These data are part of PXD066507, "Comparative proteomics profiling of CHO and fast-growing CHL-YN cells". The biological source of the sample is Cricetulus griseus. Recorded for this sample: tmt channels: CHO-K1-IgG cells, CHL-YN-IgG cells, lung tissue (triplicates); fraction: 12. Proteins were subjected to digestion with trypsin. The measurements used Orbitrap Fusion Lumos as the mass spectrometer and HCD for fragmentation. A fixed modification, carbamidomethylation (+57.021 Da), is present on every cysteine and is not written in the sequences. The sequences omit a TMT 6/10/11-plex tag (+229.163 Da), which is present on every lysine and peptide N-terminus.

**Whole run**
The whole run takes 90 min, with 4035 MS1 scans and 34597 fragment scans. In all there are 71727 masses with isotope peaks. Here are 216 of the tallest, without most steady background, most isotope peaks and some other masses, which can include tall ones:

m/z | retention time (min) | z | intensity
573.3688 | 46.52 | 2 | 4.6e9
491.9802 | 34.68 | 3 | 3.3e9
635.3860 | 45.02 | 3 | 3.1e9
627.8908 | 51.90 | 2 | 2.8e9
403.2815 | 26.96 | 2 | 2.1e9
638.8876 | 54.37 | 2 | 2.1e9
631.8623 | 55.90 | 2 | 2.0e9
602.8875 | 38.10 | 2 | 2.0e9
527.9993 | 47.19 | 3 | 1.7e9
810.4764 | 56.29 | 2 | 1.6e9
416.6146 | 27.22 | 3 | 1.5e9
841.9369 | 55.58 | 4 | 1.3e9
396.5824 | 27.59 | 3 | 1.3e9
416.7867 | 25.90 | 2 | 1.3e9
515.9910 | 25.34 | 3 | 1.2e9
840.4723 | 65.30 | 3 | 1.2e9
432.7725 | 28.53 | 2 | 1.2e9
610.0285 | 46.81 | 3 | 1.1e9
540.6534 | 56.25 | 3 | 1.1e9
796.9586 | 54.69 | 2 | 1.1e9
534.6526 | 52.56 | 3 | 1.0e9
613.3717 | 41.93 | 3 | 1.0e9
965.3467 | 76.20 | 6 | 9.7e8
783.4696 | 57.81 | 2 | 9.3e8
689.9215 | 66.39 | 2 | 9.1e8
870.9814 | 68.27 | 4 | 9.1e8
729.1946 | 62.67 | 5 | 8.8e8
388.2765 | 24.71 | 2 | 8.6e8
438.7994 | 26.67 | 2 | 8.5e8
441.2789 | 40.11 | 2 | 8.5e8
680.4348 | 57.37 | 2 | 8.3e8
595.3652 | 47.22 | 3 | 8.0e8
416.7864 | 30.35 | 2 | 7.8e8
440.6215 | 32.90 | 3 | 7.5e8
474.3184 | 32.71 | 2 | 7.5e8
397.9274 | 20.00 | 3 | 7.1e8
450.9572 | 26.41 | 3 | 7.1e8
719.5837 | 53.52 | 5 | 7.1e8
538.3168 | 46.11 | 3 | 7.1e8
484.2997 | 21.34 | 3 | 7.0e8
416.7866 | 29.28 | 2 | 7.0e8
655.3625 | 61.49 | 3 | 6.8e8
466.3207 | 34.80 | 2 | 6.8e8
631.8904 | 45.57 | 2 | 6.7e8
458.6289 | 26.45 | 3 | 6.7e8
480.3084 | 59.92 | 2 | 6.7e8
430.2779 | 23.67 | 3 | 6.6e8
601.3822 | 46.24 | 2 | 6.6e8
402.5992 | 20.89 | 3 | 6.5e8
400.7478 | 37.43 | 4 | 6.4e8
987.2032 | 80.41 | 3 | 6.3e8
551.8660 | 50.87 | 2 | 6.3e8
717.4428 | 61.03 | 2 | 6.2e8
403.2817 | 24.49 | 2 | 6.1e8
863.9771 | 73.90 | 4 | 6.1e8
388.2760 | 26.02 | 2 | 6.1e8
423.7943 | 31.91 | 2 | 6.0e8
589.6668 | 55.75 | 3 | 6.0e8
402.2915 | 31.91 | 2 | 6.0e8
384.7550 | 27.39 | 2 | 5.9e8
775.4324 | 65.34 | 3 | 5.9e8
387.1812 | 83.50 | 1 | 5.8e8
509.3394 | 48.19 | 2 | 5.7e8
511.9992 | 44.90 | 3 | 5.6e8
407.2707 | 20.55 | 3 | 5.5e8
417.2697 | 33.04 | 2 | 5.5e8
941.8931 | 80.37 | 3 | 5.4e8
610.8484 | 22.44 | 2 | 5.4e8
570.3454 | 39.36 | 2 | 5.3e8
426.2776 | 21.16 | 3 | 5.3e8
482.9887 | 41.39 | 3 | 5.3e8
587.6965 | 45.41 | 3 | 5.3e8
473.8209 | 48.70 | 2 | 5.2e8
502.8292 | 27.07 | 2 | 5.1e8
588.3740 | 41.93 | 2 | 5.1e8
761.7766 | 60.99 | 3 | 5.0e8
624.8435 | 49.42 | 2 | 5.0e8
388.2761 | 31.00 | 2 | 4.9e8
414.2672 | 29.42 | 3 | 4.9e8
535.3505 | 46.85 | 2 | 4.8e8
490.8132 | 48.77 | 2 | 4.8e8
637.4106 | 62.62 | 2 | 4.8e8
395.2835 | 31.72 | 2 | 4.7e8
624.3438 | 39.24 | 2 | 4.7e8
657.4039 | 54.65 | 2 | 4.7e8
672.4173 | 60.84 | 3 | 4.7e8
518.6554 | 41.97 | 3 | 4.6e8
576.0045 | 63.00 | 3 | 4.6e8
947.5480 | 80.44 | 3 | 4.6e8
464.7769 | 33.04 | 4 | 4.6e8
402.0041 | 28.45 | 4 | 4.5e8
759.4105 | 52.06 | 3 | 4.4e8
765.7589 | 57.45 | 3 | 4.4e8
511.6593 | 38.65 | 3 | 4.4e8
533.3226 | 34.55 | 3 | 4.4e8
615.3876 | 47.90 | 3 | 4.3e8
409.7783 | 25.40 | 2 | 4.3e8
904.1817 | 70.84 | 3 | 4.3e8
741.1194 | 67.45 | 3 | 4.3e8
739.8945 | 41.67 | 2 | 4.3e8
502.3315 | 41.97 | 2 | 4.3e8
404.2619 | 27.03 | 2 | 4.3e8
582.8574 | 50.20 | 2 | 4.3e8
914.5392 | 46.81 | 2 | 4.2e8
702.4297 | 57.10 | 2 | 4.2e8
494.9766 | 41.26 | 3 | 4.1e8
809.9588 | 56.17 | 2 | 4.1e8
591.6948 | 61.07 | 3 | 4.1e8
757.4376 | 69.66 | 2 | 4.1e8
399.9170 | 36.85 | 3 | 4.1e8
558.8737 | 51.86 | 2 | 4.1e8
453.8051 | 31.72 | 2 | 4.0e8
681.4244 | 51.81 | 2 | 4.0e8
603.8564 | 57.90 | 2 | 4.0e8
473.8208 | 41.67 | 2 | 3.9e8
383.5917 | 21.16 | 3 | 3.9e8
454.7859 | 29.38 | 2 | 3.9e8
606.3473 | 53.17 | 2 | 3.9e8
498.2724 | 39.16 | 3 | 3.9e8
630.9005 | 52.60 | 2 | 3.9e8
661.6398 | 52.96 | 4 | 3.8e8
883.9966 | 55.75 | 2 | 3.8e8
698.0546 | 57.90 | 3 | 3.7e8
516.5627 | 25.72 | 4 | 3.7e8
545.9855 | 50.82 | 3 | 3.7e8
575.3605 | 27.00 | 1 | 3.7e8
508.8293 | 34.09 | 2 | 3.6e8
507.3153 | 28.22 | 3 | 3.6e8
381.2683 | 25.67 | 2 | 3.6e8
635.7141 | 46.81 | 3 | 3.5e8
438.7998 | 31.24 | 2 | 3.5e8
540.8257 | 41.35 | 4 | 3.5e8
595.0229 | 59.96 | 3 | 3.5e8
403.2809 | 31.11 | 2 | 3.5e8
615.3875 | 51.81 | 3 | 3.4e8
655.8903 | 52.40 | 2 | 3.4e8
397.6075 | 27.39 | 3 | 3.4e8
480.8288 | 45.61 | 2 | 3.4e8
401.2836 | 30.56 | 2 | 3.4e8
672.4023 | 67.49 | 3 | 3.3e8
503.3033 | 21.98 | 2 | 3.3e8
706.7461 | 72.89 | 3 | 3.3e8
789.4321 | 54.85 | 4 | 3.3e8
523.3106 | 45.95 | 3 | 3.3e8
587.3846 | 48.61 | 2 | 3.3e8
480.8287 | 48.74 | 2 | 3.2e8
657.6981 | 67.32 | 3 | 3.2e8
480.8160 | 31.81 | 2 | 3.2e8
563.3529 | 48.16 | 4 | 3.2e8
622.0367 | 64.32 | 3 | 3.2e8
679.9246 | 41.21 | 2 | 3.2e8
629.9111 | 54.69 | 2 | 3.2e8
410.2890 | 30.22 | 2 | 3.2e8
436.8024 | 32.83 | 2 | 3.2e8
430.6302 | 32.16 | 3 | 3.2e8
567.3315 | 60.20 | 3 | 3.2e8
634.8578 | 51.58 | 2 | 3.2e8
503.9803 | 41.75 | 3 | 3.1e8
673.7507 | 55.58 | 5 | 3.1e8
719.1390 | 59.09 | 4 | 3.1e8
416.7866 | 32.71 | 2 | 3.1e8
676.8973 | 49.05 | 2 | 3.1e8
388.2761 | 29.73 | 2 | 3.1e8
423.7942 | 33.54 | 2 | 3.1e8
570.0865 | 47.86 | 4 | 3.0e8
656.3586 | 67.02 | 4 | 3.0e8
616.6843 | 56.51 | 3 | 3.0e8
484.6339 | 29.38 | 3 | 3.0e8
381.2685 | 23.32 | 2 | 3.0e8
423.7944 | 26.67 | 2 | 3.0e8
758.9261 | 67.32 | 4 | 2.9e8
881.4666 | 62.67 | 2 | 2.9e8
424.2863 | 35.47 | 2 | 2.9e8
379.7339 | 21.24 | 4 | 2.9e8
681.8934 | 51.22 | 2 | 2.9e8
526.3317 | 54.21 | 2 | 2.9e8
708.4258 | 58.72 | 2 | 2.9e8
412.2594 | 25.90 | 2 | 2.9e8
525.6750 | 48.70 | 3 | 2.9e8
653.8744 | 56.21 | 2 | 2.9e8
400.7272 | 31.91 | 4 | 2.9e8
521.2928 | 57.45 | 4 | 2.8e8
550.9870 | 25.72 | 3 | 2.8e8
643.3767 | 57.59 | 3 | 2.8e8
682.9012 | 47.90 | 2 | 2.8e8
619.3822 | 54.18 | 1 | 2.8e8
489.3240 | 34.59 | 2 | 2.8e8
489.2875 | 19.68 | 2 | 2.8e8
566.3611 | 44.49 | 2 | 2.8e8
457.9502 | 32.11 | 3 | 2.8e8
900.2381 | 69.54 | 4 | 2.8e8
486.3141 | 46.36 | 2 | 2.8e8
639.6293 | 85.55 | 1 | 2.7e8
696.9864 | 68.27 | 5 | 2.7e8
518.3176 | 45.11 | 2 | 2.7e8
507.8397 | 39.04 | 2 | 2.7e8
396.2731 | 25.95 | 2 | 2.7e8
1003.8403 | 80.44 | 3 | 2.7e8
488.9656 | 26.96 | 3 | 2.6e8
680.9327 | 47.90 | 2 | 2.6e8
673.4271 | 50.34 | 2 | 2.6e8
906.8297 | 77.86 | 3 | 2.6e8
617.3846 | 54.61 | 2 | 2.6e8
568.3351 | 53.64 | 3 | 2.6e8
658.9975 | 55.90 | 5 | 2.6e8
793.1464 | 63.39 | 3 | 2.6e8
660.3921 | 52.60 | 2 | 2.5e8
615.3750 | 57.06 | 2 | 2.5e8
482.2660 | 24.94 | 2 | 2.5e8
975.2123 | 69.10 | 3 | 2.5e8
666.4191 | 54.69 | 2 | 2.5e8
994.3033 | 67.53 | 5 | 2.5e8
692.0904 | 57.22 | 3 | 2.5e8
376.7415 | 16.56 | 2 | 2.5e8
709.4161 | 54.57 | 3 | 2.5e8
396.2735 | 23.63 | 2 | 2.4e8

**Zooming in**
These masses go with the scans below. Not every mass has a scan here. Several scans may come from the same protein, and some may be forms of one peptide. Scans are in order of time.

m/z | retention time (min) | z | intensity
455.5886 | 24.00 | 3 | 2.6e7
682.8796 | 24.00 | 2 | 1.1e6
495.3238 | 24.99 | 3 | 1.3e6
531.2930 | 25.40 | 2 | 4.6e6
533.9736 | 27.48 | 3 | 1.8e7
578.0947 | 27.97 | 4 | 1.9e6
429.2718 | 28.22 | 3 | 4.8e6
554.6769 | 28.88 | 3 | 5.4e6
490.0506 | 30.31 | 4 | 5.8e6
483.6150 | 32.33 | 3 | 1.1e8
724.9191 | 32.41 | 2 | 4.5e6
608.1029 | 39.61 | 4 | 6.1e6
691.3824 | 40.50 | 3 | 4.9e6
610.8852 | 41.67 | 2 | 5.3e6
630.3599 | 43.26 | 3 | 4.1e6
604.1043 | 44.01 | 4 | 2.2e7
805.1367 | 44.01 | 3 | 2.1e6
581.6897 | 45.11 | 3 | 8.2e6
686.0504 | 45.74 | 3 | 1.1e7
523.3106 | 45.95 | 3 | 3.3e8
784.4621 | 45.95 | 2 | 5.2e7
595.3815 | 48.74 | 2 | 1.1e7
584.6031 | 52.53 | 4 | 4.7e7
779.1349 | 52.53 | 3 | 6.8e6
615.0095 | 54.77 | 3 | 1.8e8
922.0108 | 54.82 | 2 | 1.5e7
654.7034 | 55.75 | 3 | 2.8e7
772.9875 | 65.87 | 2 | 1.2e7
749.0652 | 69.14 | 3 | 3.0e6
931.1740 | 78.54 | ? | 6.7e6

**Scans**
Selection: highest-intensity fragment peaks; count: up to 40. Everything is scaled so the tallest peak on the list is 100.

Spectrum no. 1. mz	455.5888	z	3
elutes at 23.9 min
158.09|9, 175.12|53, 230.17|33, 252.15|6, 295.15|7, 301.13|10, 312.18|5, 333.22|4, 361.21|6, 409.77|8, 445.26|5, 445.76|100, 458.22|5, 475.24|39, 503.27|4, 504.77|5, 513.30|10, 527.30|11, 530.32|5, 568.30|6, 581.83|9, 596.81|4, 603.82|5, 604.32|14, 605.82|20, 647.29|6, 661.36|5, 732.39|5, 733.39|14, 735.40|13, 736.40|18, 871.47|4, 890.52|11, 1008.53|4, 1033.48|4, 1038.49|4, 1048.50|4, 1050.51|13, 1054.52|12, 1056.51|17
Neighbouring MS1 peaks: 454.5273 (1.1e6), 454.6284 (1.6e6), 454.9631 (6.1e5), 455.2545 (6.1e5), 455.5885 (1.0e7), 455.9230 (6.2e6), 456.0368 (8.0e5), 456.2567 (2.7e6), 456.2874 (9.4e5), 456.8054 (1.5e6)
Possible identities:
  MKGDYHR	high
From: 14-3-3 protein epsilon (LOC100753603, A0A8C2LRM9)
Explained peaks: y1-NH3 (158.09) | y1 (175.12) | cleaved tag (230.17) | y2-NH3 (295.15) | int(YH) (301.13) | y2 (312.18) | a1 (333.22) | b1 (361.21) | b4++ (445.76) | y3-NH3 (458.22) | y3 (475.24) | b5++ (527.30) | int(KGD) (530.32) | y5 (647.29) | b4 (890.52)

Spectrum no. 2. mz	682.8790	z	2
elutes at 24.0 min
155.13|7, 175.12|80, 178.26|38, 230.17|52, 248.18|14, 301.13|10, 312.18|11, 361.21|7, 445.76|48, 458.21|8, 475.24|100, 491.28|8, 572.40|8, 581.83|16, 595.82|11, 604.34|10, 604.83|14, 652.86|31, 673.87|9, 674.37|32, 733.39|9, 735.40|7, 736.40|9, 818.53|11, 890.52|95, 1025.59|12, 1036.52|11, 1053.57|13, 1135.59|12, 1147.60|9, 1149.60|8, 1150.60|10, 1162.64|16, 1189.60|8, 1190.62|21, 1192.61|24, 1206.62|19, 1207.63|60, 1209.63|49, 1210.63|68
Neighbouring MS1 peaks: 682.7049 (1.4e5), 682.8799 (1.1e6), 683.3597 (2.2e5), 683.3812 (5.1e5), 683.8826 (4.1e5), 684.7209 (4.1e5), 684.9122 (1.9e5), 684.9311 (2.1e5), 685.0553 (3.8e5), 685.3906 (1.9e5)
The same neutral mass as scan 1, in a different charge state and at about the same time. Recurring here: that scan's b1, b4, b4++, y1, y2 and y3.
Possible identities:
  MKGDYHR	fairly high
From: 14-3-3 protein epsilon (LOC100753603, A0A8C2LRM9)
Explained peaks: y1 (175.12) | cleaved tag (230.17) | int(YH) (301.13) | y2 (312.18) | b1 (361.21) | b4++ (445.76) | y3-NH3 (458.21) | y3 (475.24) | b6++ (595.82) | prec-H2O++ (673.87) | prec-NH3++ (674.37) | b4 (890.52) | a5 (1025.59) | b5 (1053.57)

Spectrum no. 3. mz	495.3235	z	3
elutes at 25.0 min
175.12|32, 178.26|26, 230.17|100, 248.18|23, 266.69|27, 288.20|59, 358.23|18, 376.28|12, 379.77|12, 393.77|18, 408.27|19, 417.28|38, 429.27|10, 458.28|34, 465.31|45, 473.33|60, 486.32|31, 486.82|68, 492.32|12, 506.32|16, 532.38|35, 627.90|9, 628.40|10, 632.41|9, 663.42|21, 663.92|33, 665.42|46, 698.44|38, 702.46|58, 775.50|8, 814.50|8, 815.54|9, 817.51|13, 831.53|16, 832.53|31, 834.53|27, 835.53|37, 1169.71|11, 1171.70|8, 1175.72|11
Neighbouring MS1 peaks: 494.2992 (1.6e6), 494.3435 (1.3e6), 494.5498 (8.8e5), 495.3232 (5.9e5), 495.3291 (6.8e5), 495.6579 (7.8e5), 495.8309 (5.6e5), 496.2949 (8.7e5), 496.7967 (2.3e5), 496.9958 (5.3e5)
Possible identities:
  QAKPQPK	high
From: Receptor-interacting serine/threonine-protein kinase 1 (Ripk1, A0A8C2QHS8)
Explained peaks: cleaved tag (230.17) | b1 (358.23) | y1 (376.28) | b3++ (393.77) | b2 (429.27) | y2 (473.33) | b5++ (506.32) | y4 (698.44)

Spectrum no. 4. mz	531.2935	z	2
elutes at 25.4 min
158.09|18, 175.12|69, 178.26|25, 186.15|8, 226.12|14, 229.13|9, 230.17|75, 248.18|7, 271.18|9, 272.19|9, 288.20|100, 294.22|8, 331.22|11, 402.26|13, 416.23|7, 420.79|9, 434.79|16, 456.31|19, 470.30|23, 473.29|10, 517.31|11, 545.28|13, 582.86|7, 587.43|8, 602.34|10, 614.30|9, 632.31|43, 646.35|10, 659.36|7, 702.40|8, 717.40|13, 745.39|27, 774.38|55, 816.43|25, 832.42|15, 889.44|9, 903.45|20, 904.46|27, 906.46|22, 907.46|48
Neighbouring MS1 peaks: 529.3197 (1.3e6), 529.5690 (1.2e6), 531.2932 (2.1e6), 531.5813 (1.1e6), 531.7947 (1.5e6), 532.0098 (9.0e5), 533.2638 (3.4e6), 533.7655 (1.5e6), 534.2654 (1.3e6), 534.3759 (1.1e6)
Possible identities:
  GEESIAAR	high
From: RNA exonuclease 4 (A0A8C2LZG7)
Explained peaks: y1-NH3 (158.09) | y1 (175.12) | y2-NH3 (229.13) | cleaved tag (230.17) | b2 (416.23) | y5 (517.31) | b3 (545.28) | b4-H2O (614.30) | b4 (632.31) | y6 (646.35) | a5 (717.40) | b5 (745.39) | b6 (816.43)

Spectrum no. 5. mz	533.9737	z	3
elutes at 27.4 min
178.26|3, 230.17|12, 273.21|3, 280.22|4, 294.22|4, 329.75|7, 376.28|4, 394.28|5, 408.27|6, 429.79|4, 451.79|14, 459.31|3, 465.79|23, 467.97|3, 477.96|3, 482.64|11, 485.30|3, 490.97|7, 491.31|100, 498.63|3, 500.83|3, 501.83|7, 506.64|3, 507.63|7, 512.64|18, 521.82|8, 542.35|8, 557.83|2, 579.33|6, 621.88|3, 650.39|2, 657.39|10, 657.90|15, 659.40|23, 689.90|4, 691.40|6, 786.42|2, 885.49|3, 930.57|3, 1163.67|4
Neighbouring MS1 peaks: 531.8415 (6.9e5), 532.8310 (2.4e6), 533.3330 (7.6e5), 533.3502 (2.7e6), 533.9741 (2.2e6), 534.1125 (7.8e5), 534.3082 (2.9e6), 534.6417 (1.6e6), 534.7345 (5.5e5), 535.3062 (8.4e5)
Possible identities:
  KVEDM[+15.9949]M[+15.9949]K	fairly high
From: Elongation factor 2 (EEF2, P09445)
Explained peaks: cleaved tag (230.17) | b1++ (294.22) | y1 (376.28) | b3++ (408.27) | y2-CH4SO (459.31) | b4++ (465.79) | prec-CH4SO+++ (512.64) | b4 (930.57)

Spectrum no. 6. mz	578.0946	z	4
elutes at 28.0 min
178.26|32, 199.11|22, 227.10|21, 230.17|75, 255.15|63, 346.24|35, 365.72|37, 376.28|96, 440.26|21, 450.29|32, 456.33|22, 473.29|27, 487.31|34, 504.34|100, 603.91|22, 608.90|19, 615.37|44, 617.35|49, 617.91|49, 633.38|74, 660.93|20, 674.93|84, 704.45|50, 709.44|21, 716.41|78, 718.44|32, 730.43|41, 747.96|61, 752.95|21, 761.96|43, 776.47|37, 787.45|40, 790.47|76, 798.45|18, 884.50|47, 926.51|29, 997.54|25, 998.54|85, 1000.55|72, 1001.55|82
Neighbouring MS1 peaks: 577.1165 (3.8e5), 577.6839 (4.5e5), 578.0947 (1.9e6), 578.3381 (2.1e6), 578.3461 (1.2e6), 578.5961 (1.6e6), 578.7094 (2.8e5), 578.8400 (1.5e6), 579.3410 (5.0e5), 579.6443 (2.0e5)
Possible identities:
  KRPVPPTNSSGPEQK	high
From: RNA exonuclease 4 (A0A8C2LZG7)
Explained peaks: int(PT) (199.11) | int(PE) (227.10) | cleaved tag (230.17) | b5+++ (346.24) | y4++ (365.72) | y1 (376.28) | b8+++ (450.29) | y2-NH3 (487.31) | y2 (504.34) | b7-H2O++ (608.90) | y3-H2O (615.37) | b7++ (617.91) | y3 (633.38) | b8++ (674.93) | b9-H2O++ (709.44) | b9++ (718.44) | y4 (730.43) | b10-H2O++ (752.95) | b10++ (761.96) | y5 (787.45) | b11++ (790.47)
Likely interfering peptide: GAATSVPAPR, charge 2, m/z 578.34; its peaks: y4 (440.26) | b5 (617.35) | b6 (716.41) | y8 (798.45) | b8 (884.50)

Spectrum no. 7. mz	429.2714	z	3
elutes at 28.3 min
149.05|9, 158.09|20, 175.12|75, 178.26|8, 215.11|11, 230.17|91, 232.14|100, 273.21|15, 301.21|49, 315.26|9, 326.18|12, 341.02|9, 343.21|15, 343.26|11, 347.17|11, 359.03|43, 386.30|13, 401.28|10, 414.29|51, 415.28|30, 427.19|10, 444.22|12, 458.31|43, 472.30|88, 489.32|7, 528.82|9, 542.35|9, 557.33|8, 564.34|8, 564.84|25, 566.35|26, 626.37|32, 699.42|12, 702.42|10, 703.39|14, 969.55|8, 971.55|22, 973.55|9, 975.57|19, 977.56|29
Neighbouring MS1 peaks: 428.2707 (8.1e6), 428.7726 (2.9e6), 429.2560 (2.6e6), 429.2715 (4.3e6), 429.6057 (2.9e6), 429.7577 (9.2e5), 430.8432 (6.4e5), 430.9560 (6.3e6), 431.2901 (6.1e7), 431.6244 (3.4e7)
Possible identities:
  IEKNPAR	high
From: Paraspeckle component 1 (Pspc1, G3HDG6)
Explained peaks: y1-NH3 (158.09) | y1 (175.12) | cleaved tag (230.17) | a1 (315.26) | y3-NH3 (326.18) | y3 (343.21) | b1 (343.26) | b3++ (415.28) | b2 (472.30)

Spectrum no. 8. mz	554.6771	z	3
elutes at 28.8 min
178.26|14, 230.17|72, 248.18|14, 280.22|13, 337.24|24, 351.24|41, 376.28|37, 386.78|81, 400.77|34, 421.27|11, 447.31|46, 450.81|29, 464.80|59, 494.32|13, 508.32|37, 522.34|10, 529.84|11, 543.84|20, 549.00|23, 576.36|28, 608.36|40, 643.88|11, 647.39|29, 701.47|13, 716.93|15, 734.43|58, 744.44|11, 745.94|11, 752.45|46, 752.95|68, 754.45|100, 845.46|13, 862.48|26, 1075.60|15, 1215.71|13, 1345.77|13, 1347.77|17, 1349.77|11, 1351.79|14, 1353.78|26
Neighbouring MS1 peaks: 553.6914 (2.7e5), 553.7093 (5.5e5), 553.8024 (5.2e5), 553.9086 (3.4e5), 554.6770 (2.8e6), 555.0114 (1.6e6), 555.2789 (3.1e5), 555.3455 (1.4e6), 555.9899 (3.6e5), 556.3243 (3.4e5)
Possible identities:
  KNVQSAEAK	high
From: Receptor-interacting serine/threonine-protein kinase 1 (Ripk1, A0A8C2QHS8)
Explained peaks: cleaved tag (230.17) | b2++ (351.24) | y1 (376.28) | b3++ (400.77) | y2 (447.31) | b4++ (464.80) | b5++ (508.32) | b6++ (543.84) | prec-NH3+++ (549.00) | y3 (576.36) | b7++ (608.36) | b8++ (643.88) | y4 (647.39) | b2 (701.47) | y5 (734.43) | y6-NH3 (845.46) | y6 (862.48) | y8 (1075.60) | b7 (1215.71)

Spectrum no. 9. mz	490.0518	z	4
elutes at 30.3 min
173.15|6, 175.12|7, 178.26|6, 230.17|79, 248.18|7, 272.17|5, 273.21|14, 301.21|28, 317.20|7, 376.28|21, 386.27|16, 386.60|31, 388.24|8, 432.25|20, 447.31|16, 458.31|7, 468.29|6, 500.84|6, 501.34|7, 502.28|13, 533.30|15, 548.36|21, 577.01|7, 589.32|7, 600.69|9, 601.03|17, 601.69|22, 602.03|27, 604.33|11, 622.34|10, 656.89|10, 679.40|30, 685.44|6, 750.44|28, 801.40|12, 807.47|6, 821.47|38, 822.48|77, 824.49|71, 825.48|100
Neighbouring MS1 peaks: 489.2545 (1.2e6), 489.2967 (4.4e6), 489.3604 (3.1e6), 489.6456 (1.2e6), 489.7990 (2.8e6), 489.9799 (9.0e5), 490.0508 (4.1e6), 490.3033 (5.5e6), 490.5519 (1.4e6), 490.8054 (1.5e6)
Possible identities:
  SANSPDGKKLPR	fairly high
From: Elongation factor 2 (EEF2, P09445)
Explained peaks: y1 (175.12) | cleaved tag (230.17) | y2 (272.17) | b1 (317.20) | y6+++ (386.27) | b2 (388.24) | b3 (502.28) | b4 (589.32) | b6 (801.40)

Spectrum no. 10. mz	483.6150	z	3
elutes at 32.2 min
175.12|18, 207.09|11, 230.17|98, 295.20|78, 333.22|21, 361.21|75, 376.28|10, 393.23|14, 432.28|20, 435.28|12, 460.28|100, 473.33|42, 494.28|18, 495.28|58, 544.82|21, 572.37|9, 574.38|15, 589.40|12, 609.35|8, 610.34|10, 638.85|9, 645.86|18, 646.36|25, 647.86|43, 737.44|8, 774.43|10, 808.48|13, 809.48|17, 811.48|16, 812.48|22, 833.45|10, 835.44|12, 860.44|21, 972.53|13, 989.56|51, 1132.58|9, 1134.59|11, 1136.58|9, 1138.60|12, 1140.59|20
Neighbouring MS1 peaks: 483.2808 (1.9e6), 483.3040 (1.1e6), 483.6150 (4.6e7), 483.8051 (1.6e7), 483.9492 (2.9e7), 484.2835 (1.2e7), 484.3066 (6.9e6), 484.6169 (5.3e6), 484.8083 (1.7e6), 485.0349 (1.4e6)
Possible identities:
  MVPTSDKGR	high
From: Elongation factor 2 (EEF2, P09445)
Explained peaks: y1 (175.12) | cleaved tag (230.17) | y3++ (295.20) | a1 (333.22) | b1 (361.21) | a2 (432.28) | b2 (460.28) | y7++ (495.28) | y8++ (544.82) | y3-NH3 (572.37) | y3 (589.40) | b7++ (609.35) | y5-NH3 (774.43) | b6 (860.44) | y7-NH3 (972.53) | y7 (989.56)

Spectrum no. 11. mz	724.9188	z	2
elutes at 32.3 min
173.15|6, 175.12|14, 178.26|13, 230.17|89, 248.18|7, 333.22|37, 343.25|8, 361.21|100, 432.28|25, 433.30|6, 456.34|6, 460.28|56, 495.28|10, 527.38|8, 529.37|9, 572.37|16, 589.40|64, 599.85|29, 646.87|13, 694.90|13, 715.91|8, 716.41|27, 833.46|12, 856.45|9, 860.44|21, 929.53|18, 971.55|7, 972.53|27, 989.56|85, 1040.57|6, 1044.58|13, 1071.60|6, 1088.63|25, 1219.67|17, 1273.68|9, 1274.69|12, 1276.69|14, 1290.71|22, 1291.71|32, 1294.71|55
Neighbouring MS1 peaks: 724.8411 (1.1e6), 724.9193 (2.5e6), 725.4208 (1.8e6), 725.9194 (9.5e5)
The same neutral mass as scan 10, in a different charge state and at about the same time. The peaks in common include scan 10's b1, b2, b6, y1, y3, y7 and y7++.
Possible identities:
  MVPTSDKGR	high
From: Elongation factor 2 (EEF2, P09445)
Explained peaks: y1 (175.12) | cleaved tag (230.17) | a1 (333.22) | b1 (361.21) | a2 (432.28) | b2 (460.28) | y7++ (495.28) | y3-NH3 (572.37) | y3 (589.40) | prec-H2O++ (715.91) | prec-NH3++ (716.41) | b6 (860.44) | y7-H2O (971.55) | y7-NH3 (972.53) | y7 (989.56) | y8-NH3 (1071.60) | y8 (1088.63)

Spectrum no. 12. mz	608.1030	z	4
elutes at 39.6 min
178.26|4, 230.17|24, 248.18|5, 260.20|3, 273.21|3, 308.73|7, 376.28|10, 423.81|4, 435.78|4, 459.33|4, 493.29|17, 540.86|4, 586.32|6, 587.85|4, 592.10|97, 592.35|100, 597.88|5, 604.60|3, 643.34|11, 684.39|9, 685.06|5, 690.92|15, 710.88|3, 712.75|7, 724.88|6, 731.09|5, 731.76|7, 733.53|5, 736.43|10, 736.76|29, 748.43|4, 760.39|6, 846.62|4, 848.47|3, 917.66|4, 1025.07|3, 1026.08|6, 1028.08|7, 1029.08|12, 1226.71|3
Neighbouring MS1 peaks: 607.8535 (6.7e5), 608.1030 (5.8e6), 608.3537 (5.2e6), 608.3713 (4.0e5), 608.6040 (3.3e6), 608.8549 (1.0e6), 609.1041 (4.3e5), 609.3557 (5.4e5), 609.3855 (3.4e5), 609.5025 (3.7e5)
Possible identities:
  M[+15.9949]KAEDGENYAIKK	fairly high
From: Tubulin-specific chaperone A (Tbca, A0A3L7I5Q3)
Explained peaks: cleaved tag (230.17) | y1 (376.28) | y3++ (423.81) | y4++ (459.33) | y5++ (540.86) | prec-CH4SO++++ (592.10) | prec-CH4SO++++ 13C (592.35) | y6++ (597.88) | y12+++ (685.06) | y8++ (690.92) | y2 (733.53) | y9++ (748.43) | y3 (846.62) | y11++ (848.47) | y4 (917.66)

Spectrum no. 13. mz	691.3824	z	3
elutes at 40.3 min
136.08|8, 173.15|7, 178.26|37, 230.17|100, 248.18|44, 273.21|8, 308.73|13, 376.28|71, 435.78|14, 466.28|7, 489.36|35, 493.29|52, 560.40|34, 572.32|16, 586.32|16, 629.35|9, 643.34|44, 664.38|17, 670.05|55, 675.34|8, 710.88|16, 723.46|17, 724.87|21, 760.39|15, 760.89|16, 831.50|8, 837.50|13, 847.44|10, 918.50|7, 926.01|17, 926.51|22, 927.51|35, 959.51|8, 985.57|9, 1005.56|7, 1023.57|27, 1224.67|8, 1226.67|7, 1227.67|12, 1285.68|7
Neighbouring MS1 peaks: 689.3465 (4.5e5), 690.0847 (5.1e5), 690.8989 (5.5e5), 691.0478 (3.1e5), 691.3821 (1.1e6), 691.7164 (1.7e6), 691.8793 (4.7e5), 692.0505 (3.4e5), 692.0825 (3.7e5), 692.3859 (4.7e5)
Relative to scan 12, this peptide measures about 357.26 Da lighter. The peaks in common include that scan's y1. Shifted by that mass: scan 12's y3 to 489.36 (y2 here), y4 to 560.40 (y3 here).
Possible identities:
  M[+15.9949]KAEDGENYAIK	high
From: Tubulin-specific chaperone A (Tbca, A0A3L7I5Q3)
Explained peaks: immonium Y (136.08) | cleaved tag (230.17) | y1 (376.28) | y2 (489.36) | y3 (560.40) | prec-CH4SO+++ (670.05) | b8++ (675.34) | y4 (723.46) | y5 (837.50) | b5-CH4SO (985.57) | y7-H2O (1005.56) | y7 (1023.57) | b8-CH4SO (1285.68)

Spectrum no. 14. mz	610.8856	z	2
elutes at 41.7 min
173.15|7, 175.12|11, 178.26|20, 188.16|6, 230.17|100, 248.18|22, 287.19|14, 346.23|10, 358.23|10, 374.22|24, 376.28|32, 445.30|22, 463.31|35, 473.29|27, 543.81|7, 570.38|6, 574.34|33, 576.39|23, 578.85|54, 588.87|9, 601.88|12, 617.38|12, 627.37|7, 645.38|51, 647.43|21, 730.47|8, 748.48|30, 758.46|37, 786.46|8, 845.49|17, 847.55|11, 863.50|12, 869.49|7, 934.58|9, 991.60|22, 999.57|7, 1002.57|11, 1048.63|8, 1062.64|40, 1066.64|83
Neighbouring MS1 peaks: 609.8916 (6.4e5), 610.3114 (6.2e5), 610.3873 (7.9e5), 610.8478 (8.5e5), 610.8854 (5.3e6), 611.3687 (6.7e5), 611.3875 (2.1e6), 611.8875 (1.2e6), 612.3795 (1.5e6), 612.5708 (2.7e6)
Possible identities:
  GSVTALSK	high
From: RNA exonuclease 4 (A0A8C2LZG7)
Explained peaks: cleaved tag (230.17) | b1 (287.19) | a2 (346.23) | b2 (374.22) | y1 (376.28) | a3 (445.30) | y2 (463.31) | b3 (473.29) | b4 (574.34) | y3 (576.39) | prec-H2O++ (601.88) | a5 (617.38) | b5-H2O (627.37) | b5 (645.38) | y4 (647.43) | y5-H2O (730.47) | y5 (748.48) | b6 (758.46) | b7 (845.49) | y6 (847.55) | y7 (934.58)

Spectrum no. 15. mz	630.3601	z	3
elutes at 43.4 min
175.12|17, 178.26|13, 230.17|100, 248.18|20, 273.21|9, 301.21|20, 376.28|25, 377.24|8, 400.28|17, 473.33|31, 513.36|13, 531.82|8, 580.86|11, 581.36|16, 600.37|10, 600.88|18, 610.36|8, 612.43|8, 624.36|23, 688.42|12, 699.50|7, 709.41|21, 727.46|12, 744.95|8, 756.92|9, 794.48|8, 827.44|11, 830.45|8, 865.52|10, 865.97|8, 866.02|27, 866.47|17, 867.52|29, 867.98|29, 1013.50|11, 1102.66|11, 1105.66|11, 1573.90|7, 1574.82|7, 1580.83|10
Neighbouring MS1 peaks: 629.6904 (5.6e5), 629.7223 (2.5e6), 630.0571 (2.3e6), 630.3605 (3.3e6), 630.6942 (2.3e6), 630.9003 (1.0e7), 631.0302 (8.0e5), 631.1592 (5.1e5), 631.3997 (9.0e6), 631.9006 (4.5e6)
Possible identities:
  FAAKGEGQLGPAER	fairly high
From: Elongation factor 2 (EEF2, P09445)
Explained peaks: y1 (175.12) | cleaved tag (230.17) | b1 (377.24) | b6++ (531.82) | b8++ (624.36) | b10++ (709.41) | y13++ (756.92) | y8 (827.44) | y10 (1013.50)
Likely interfering peptide: AVLVDKDQSPK, charge 3, m/z 629.72; its peaks: y1 (376.28) | b2 (400.28) | y2 (473.33) | b3 (513.36) | b4 (612.43) | y4 (688.42) | b5 (727.46)

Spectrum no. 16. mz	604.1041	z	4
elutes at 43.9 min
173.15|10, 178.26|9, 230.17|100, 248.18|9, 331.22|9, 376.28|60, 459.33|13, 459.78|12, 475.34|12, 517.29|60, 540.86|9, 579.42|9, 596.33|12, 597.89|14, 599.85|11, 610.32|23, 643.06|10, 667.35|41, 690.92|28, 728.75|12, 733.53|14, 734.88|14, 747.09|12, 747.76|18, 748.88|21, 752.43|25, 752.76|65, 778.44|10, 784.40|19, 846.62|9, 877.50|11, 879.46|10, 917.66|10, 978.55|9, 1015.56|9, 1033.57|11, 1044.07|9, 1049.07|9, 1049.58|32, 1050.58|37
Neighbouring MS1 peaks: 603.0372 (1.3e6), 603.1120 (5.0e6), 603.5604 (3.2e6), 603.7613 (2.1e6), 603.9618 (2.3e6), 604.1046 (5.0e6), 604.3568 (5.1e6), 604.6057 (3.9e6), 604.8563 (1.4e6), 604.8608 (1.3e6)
Relative to scan 12, this peptide measures about 16.00 Da lighter. Shared peaks include scan 12's y1, y2, y3, y4, y4++, y5++, y6++ and y8++.
Possible identities:
  MKAEDGENYAIKK	high
From: Tubulin-specific chaperone A (Tbca, A0A3L7I5Q3)
Explained peaks: cleaved tag (230.17) | y1 (376.28) | y4++ (459.33) | b4++ (459.78) | b5++ (517.29) | y5++ (540.86) | y6++ (597.89) | prec-NH3++++ (599.85) | b7++ (610.32) | b8++ (667.35) | y8++ (690.92) | y2 (733.53) | b9++ (748.88) | b10++ (784.40) | y3 (846.62) | y4 (917.66) | b5-H2O (1015.56) | b5 (1033.57)

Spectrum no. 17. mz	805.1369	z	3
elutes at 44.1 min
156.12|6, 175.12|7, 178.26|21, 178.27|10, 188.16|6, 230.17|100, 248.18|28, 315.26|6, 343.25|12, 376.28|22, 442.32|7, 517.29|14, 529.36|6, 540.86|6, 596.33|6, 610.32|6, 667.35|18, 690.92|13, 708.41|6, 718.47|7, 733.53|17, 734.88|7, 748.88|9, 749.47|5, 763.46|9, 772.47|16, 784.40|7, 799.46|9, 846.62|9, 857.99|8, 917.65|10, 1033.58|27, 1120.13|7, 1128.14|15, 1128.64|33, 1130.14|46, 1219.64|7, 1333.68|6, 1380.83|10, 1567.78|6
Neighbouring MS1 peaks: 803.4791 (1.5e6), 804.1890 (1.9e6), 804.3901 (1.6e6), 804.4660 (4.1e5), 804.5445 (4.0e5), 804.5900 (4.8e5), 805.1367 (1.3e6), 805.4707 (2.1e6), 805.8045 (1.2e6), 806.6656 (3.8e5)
Same neutral mass as scan 16, in a different charge state and at about the same time. Recurring here: scan 16's b9++, b10++, y1, y2, y3, y4, y5++ and y8++.
Possible identities:
  MKAEDGENYAIKK	high
From: Tubulin-specific chaperone A (Tbca, A0A3L7I5Q3)
Explained peaks: cleaved tag (230.17) | y1 (376.28) | b5++ (517.29) | y5++ (540.86) | b7++ (610.32) | b8++ (667.35) | y8++ (690.92) | b2 (718.47) | y2 (733.53) | b9++ (748.88) | b10++ (784.40) | prec-NH3+++ (799.46) | y3 (846.62) | y4 (917.65) | b5 (1033.58) | b7 (1219.64) | b8 (1333.68) | y8 (1380.83) | b10 (1567.78)

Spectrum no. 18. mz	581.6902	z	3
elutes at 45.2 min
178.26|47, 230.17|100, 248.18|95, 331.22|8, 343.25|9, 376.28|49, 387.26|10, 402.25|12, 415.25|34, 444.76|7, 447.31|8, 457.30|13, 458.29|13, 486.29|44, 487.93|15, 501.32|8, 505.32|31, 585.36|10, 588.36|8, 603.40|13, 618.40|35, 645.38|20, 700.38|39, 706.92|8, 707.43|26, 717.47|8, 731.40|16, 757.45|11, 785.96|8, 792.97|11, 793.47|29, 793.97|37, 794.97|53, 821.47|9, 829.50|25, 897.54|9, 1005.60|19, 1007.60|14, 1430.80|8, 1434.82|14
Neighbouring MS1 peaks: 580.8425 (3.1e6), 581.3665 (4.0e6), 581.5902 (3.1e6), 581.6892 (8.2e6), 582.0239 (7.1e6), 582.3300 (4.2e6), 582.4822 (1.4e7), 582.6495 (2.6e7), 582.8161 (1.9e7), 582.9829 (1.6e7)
Possible identities:
  TAVSGIRPENLK	high
From: RNA exonuclease 4 (A0A8C2LZG7)
Explained peaks: cleaved tag (230.17) | b1 (331.22) | y1 (376.28) | b2 (402.25) | y5++ (415.25) | b3 (501.32) | b4 (588.36) | y3 (603.40) | b5 (645.38) | y11++ (706.92) | y5 (829.50) | b7-NH3 (897.54)

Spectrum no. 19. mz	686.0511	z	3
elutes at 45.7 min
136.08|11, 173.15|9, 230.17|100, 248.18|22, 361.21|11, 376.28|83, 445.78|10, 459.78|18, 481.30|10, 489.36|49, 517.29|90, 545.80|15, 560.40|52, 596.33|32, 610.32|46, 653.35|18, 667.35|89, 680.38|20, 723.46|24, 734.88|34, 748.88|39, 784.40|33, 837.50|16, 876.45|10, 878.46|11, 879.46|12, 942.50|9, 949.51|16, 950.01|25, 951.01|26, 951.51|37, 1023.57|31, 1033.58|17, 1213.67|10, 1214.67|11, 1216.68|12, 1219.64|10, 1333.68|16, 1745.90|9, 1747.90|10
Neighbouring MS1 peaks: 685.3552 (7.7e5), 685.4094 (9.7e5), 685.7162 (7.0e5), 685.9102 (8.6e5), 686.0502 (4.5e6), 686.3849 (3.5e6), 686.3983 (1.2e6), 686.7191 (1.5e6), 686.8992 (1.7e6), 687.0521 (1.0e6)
Against scan 13, the neutral mass is about 15.99 Da lighter. Recurring here: that scan's y1, y2, y3, y4, y5 and y7. Moved by the same mass, divided by the ion's charge: scan 13's b8++ to 667.35.
Possible identities:
  MKAEDGENYAIK	high
From: Tubulin-specific chaperone A (Tbca, A0A3L7I5Q3)
Explained peaks: immonium Y (136.08) | cleaved tag (230.17) | b1 (361.21) | y1 (376.28) | b4++ (459.78) | y2 (489.36) | b5++ (517.29) | b6++ (545.80) | y3 (560.40) | b7++ (610.32) | b8++ (667.35) | prec-NH3+++ (680.38) | y4 (723.46) | b9++ (748.88) | b10++ (784.40) | y5 (837.50) | y7 (1023.57) | b5 (1033.58) | b7 (1219.64) | b8 (1333.68)

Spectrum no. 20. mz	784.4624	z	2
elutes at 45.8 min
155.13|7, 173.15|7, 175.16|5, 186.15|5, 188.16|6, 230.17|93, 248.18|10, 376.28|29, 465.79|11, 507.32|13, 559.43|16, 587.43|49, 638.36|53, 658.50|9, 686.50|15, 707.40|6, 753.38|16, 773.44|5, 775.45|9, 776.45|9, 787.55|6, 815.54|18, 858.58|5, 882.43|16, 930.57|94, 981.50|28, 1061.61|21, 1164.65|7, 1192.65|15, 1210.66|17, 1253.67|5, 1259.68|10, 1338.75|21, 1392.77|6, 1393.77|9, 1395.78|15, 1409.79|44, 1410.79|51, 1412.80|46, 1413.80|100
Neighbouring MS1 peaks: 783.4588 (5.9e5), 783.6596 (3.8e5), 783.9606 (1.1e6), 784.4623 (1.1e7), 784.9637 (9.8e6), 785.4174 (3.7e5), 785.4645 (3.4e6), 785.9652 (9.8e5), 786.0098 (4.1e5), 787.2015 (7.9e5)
Relative to scan 5, this peptide measures about 31.99 Da lighter. Shared peaks include scan 5's b4, b4++ and y1.
Possible identities:
  KVEDMMK	high
From: Elongation factor 2 (EEF2, P09445)
Explained peaks: cleaved tag (230.17) | y1 (376.28) | b4++ (465.79) | y2 (507.32) | a1 (559.43) | b1 (587.43) | y3 (638.36) | a2 (658.50) | b2 (686.50) | y4 (753.38) | prec-H2O++ (775.45) | a3 (787.55) | b3 (815.54) | y5 (882.43) | b4 (930.57) | y6 (981.50) | b5 (1061.61) | a6 (1164.65) | b6 (1192.65)

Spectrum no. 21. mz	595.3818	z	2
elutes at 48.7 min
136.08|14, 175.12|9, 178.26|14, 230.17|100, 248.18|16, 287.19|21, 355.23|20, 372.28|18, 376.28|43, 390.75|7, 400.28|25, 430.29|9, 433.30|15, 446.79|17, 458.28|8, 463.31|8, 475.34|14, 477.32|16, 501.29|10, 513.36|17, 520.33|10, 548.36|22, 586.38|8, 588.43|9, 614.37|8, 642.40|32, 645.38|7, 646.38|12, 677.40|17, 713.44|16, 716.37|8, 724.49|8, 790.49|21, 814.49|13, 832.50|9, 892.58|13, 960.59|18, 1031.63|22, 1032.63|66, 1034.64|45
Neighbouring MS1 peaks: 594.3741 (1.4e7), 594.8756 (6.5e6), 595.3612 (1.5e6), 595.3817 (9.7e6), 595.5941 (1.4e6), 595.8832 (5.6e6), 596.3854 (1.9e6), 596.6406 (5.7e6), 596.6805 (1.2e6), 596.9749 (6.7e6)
Possible identities:
  GILEATK	fairly high
  GLLEATK	very low
The I/L forms fit the peaks equally well.
From: ATP-dependent (S)-NAD(P)H-hydrate dehydratase (Naxd, A0A8C2M7B4)
Explained peaks (top candidate): cleaved tag (230.17) | b1 (287.19) | a2 (372.28) | y1 (376.28) | b2 (400.28) | y2 (477.32) | b3 (513.36) | y3 (548.36) | prec-H2O++ (586.38) | b4 (642.40) | y4 (677.40) | b5 (713.44) | y5 (790.49) | b6 (814.49)

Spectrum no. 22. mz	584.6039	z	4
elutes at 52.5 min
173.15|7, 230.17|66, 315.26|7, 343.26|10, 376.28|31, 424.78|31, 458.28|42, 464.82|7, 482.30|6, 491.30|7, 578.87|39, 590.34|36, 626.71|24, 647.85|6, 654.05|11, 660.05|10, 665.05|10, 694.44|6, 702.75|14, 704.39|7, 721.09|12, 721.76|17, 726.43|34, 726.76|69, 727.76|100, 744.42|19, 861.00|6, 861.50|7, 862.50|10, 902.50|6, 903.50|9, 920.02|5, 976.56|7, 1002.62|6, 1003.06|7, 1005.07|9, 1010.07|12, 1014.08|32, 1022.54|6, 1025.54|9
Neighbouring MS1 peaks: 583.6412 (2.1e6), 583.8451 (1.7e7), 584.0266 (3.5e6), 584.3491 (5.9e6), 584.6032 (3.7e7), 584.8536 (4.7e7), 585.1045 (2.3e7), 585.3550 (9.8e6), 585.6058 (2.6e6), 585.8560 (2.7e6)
Possible identities:
  LDIKLDSEDKDK	high
From: Elongation factor 2 (EEF2, P09445)
Explained peaks: cleaved tag (230.17) | a1 (315.26) | b1 (343.26) | y1 (376.28) | y3++ (424.78) | b2 (458.28) | b4++ (464.82) | y4++ (482.30) | y2 (491.30) | b6++ (578.87) | y6++ (590.34) | y10+++ (626.71) | y7++ (647.85) | b11+++ (654.05) | y11+++ (665.05) | y8++ (704.39) | b9++ (744.42)

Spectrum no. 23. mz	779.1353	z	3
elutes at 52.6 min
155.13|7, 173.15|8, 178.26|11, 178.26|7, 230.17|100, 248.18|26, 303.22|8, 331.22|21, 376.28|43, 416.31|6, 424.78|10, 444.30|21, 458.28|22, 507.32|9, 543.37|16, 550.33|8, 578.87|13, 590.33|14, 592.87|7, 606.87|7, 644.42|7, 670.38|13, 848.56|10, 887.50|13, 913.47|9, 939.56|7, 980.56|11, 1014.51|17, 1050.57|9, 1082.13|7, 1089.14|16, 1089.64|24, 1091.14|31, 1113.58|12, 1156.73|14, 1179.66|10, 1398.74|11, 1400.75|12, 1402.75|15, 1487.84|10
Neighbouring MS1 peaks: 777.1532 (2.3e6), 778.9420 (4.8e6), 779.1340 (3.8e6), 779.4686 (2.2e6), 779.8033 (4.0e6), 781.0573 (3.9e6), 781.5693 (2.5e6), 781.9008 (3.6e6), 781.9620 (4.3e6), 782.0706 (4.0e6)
Same neutral mass as scan 22, at another charge and at about the same time. Shared peaks include scan 22's b2, b6++, y1, y3++ and y6++.
Possible identities:
  LDIKLDSEDKDK	fairly high
From: Elongation factor 2 (EEF2, P09445)
Explained peaks: cleaved tag (230.17) | y1 (376.28) | y3++ (424.78) | b2 (458.28) | a3 (543.37) | b6++ (578.87) | y6++ (590.33) | y3 (848.56) | y10++ (939.56) | b11++ (980.56) | b6 (1156.73) | y6 (1179.66) | b9 (1487.84)
Likely interfering peptide: TVITNEYMK, charge 2, m/z 778.94; its peaks: y2 (507.32) | b4 (644.42) | y3 (670.38) | b6 (887.50) | y5 (913.47) | y6 (1014.51) | b7 (1050.57)

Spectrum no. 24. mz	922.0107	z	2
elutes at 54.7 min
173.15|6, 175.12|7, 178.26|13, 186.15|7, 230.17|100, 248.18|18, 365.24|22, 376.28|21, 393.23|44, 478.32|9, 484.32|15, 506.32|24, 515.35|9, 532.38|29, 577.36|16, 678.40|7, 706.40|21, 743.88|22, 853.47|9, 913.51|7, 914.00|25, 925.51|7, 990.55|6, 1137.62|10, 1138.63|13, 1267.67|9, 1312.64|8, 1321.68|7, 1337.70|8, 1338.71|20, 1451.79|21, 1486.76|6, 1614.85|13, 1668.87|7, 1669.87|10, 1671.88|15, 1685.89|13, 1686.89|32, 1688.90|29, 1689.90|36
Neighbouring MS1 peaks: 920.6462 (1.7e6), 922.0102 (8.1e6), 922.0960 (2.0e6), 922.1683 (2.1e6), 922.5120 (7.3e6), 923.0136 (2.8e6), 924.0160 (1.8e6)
Possible identities:
  YLAEFATGNDRK	high
From: 14-3-3 protein epsilon (LOC100753603, A0A8C2LRM9)
Explained peaks: cleaved tag (230.17) | a1 (365.24) | y1 (376.28) | b1 (393.23) | a2 (478.32) | b2 (506.32) | y2-NH3 (515.35) | y2 (532.38) | b3 (577.36) | a4 (678.40) | b4 (706.40) | b5 (853.47) | y7 (990.55) | y8 (1137.62) | y8 13C (1138.63) | y10 (1337.70)

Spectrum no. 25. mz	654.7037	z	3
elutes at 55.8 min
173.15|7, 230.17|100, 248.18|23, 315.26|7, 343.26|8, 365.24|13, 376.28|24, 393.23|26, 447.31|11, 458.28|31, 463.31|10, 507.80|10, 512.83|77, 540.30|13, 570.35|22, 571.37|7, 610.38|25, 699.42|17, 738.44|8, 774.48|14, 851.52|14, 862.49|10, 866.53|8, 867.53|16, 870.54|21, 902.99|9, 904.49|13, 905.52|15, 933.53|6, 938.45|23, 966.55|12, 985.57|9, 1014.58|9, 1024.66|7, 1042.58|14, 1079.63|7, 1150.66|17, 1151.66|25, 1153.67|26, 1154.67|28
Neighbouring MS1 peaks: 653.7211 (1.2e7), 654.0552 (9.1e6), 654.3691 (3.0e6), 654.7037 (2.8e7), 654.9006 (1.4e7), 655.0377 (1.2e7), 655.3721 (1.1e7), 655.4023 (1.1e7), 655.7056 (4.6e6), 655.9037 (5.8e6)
Possible identities:
  YFDPAN[+0.9840]GKFSK	high
From: Elongation factor 2 (EEF2, P09445)
Explained peaks: cleaved tag (230.17) | a1 (365.24) | y1 (376.28) | b1 (393.23) | y2 (463.31) | y5++ (512.83) | b2 (540.30) | y6++ (570.35) | y3 (610.38) | b6 (938.45) | y5 (1024.66)

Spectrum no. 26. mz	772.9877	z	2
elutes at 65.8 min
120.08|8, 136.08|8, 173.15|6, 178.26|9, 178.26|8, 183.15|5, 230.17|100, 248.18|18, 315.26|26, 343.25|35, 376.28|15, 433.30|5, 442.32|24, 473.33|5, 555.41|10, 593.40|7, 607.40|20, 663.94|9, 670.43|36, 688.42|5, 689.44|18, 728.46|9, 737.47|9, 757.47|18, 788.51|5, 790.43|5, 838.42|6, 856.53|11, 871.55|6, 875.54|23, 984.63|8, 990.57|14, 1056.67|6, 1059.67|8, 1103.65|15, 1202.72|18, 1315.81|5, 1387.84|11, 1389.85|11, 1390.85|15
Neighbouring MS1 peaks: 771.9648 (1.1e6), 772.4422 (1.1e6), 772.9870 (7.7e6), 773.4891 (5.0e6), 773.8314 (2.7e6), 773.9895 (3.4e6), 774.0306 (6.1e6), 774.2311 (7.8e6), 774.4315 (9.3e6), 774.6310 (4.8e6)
Possible identities:
  IVLDSVKLEA	high
From: Tubulin-specific chaperone A (Tbca, A0A3L7I5Q3)
Explained peaks: cleaved tag (230.17) | a1 (315.26) | b1 (343.25) | b2 (442.32) | b3 (555.41) | b7++ (607.40) | b8++ (663.94) | b4 (670.43) | y4 (689.44) | b9++ (728.46) | b5 (757.47) | y5 (788.51) | b6 (856.53) | y6 (875.54) | y7 (990.57) | y8 (1103.65) | y9 (1202.72)

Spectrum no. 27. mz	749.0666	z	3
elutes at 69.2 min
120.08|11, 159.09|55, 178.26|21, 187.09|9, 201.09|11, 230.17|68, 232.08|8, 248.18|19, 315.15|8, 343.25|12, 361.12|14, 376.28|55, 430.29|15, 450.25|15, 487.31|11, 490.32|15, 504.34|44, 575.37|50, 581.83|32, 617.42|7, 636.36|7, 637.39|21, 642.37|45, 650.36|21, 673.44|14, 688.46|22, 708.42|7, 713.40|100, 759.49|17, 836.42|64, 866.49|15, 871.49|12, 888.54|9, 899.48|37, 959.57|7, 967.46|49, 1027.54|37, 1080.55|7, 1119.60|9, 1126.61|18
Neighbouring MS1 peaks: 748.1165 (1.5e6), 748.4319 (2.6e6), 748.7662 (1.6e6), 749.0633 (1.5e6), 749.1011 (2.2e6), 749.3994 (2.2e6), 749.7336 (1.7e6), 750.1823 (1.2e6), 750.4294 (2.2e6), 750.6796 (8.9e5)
Possible identities:
  STTTTDMIAEVGTAFNK	high
From: ATP-dependent (S)-NAD(P)H-hydrate dehydratase (Naxd, A0A8C2M7B4)
Explained peaks: immonium F (120.08) | cleaved tag (230.17) | y1 (376.28) | y2 (490.32) | y3 (637.39) | y4 (708.42) | b6 (836.42) | y6 (866.49) | b7 (967.46) | b8 (1080.55)
Likely interfering peptide: ISPDAWQVCAEALAQK, charge 3, m/z 749.07; its peaks: b2 (430.29) | y2 (504.34) | y3 (575.37) | b4 (642.37) | y4 (688.46) | b5 (713.40) | y5 (759.49) | y6 (888.54) | b6 (899.48) | y7 (959.57) | b7 (1027.54) | y8 (1119.60) | b8 (1126.61)

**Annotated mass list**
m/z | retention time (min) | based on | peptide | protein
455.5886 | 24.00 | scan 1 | MKGDYHR | 14-3-3 protein epsilon (A0A8C2LRM9)
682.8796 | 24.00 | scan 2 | MKGDYHR | 14-3-3 protein epsilon (A0A8C2LRM9)
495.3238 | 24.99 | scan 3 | QAKPQPK | Ripk1
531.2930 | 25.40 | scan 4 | GEESIAAR | RNA exonuclease 4 (A0A8C2LZG7)
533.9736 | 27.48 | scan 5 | KVEDM[+15.9949]M[+15.9949]K | EEF2
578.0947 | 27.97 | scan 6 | KRPVPPTNSSGPEQK | RNA exonuclease 4 (A0A8C2LZG7)
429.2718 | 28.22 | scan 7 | IEKNPAR | Pspc1
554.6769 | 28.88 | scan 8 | KNVQSAEAK | Ripk1
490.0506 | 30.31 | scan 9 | SANSPDGKKLPR | EEF2
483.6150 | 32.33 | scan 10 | MVPTSDKGR | EEF2
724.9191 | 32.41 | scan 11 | MVPTSDKGR | EEF2
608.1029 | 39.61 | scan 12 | M[+15.9949]KAEDGENYAIKK | Tbca
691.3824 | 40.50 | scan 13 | M[+15.9949]KAEDGENYAIK | Tbca
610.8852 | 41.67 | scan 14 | GSVTALSK | RNA exonuclease 4 (A0A8C2LZG7)
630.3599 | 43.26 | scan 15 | FAAKGEGQLGPAER | EEF2
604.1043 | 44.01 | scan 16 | MKAEDGENYAIKK | Tbca
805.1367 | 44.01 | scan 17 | MKAEDGENYAIKK | Tbca
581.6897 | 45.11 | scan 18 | TAVSGIRPENLK | RNA exonuclease 4 (A0A8C2LZG7)
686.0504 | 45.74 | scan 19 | MKAEDGENYAIK | Tbca
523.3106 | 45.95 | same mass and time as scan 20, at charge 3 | KVEDMMK | EEF2
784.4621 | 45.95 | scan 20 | KVEDMMK | EEF2
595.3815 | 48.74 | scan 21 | GILEATK | Naxd
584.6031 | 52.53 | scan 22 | LDIKLDSEDKDK | EEF2
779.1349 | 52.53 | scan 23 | LDIKLDSEDKDK | EEF2
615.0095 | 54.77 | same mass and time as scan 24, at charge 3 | YLAEFATGNDRK | 14-3-3 protein epsilon (A0A8C2LRM9)
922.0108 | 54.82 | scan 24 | YLAEFATGNDRK | 14-3-3 protein epsilon (A0A8C2LRM9)
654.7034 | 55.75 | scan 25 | YFDPAN[+0.9840]GKFSK | EEF2
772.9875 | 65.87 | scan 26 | IVLDSVKLEA | Tbca
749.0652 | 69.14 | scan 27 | STTTTDMIAEVGTAFNK | Naxd
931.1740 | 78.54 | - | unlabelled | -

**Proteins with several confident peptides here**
- Scans 1, 2 and 24: 2 peptides of 14-3-3 protein epsilon (LOC100753603, A0A8C2LRM9). These scans cover residues 124-142 of its 255 residues.
- Scans 3 and 8: 2 peptides of Receptor-interacting serine/threonine-protein kinase 1 (Ripk1, A0A8C2QHS8). These scans cover residues 391-397 and 424-432 of its 659 residues.
- Scans 4, 6, 14 and 18: 4 peptides of RNA exonuclease 4 (A0A8C2LZG7). These scans cover residues 133-140, 144-158, 261-268 and 295-306 of its 427 residues.
- Scans 5, 9, 10, 11, 15, 20, 22, 23 and 25: 6 peptides of Elongation factor 2 (EEF2, P09445). These scans cover residues 236-249, 252-258, 265-287, 319-330 and 401-409 of its 858 residues.
- Scans 12, 13, 16, 17, 19 and 26: 3 peptides of Tubulin-specific chaperone A (Tbca, A0A3L7I5Q3). These scans cover residues 40-52 and 99-108 of its 108 residues.
- Scans 21 and 27: 2 peptides of ATP-dependent (S)-NAD(P)H-hydrate dehydratase (Naxd, A0A8C2M7B4). These scans cover residues 187-193 and 348-364 of its 368 residues.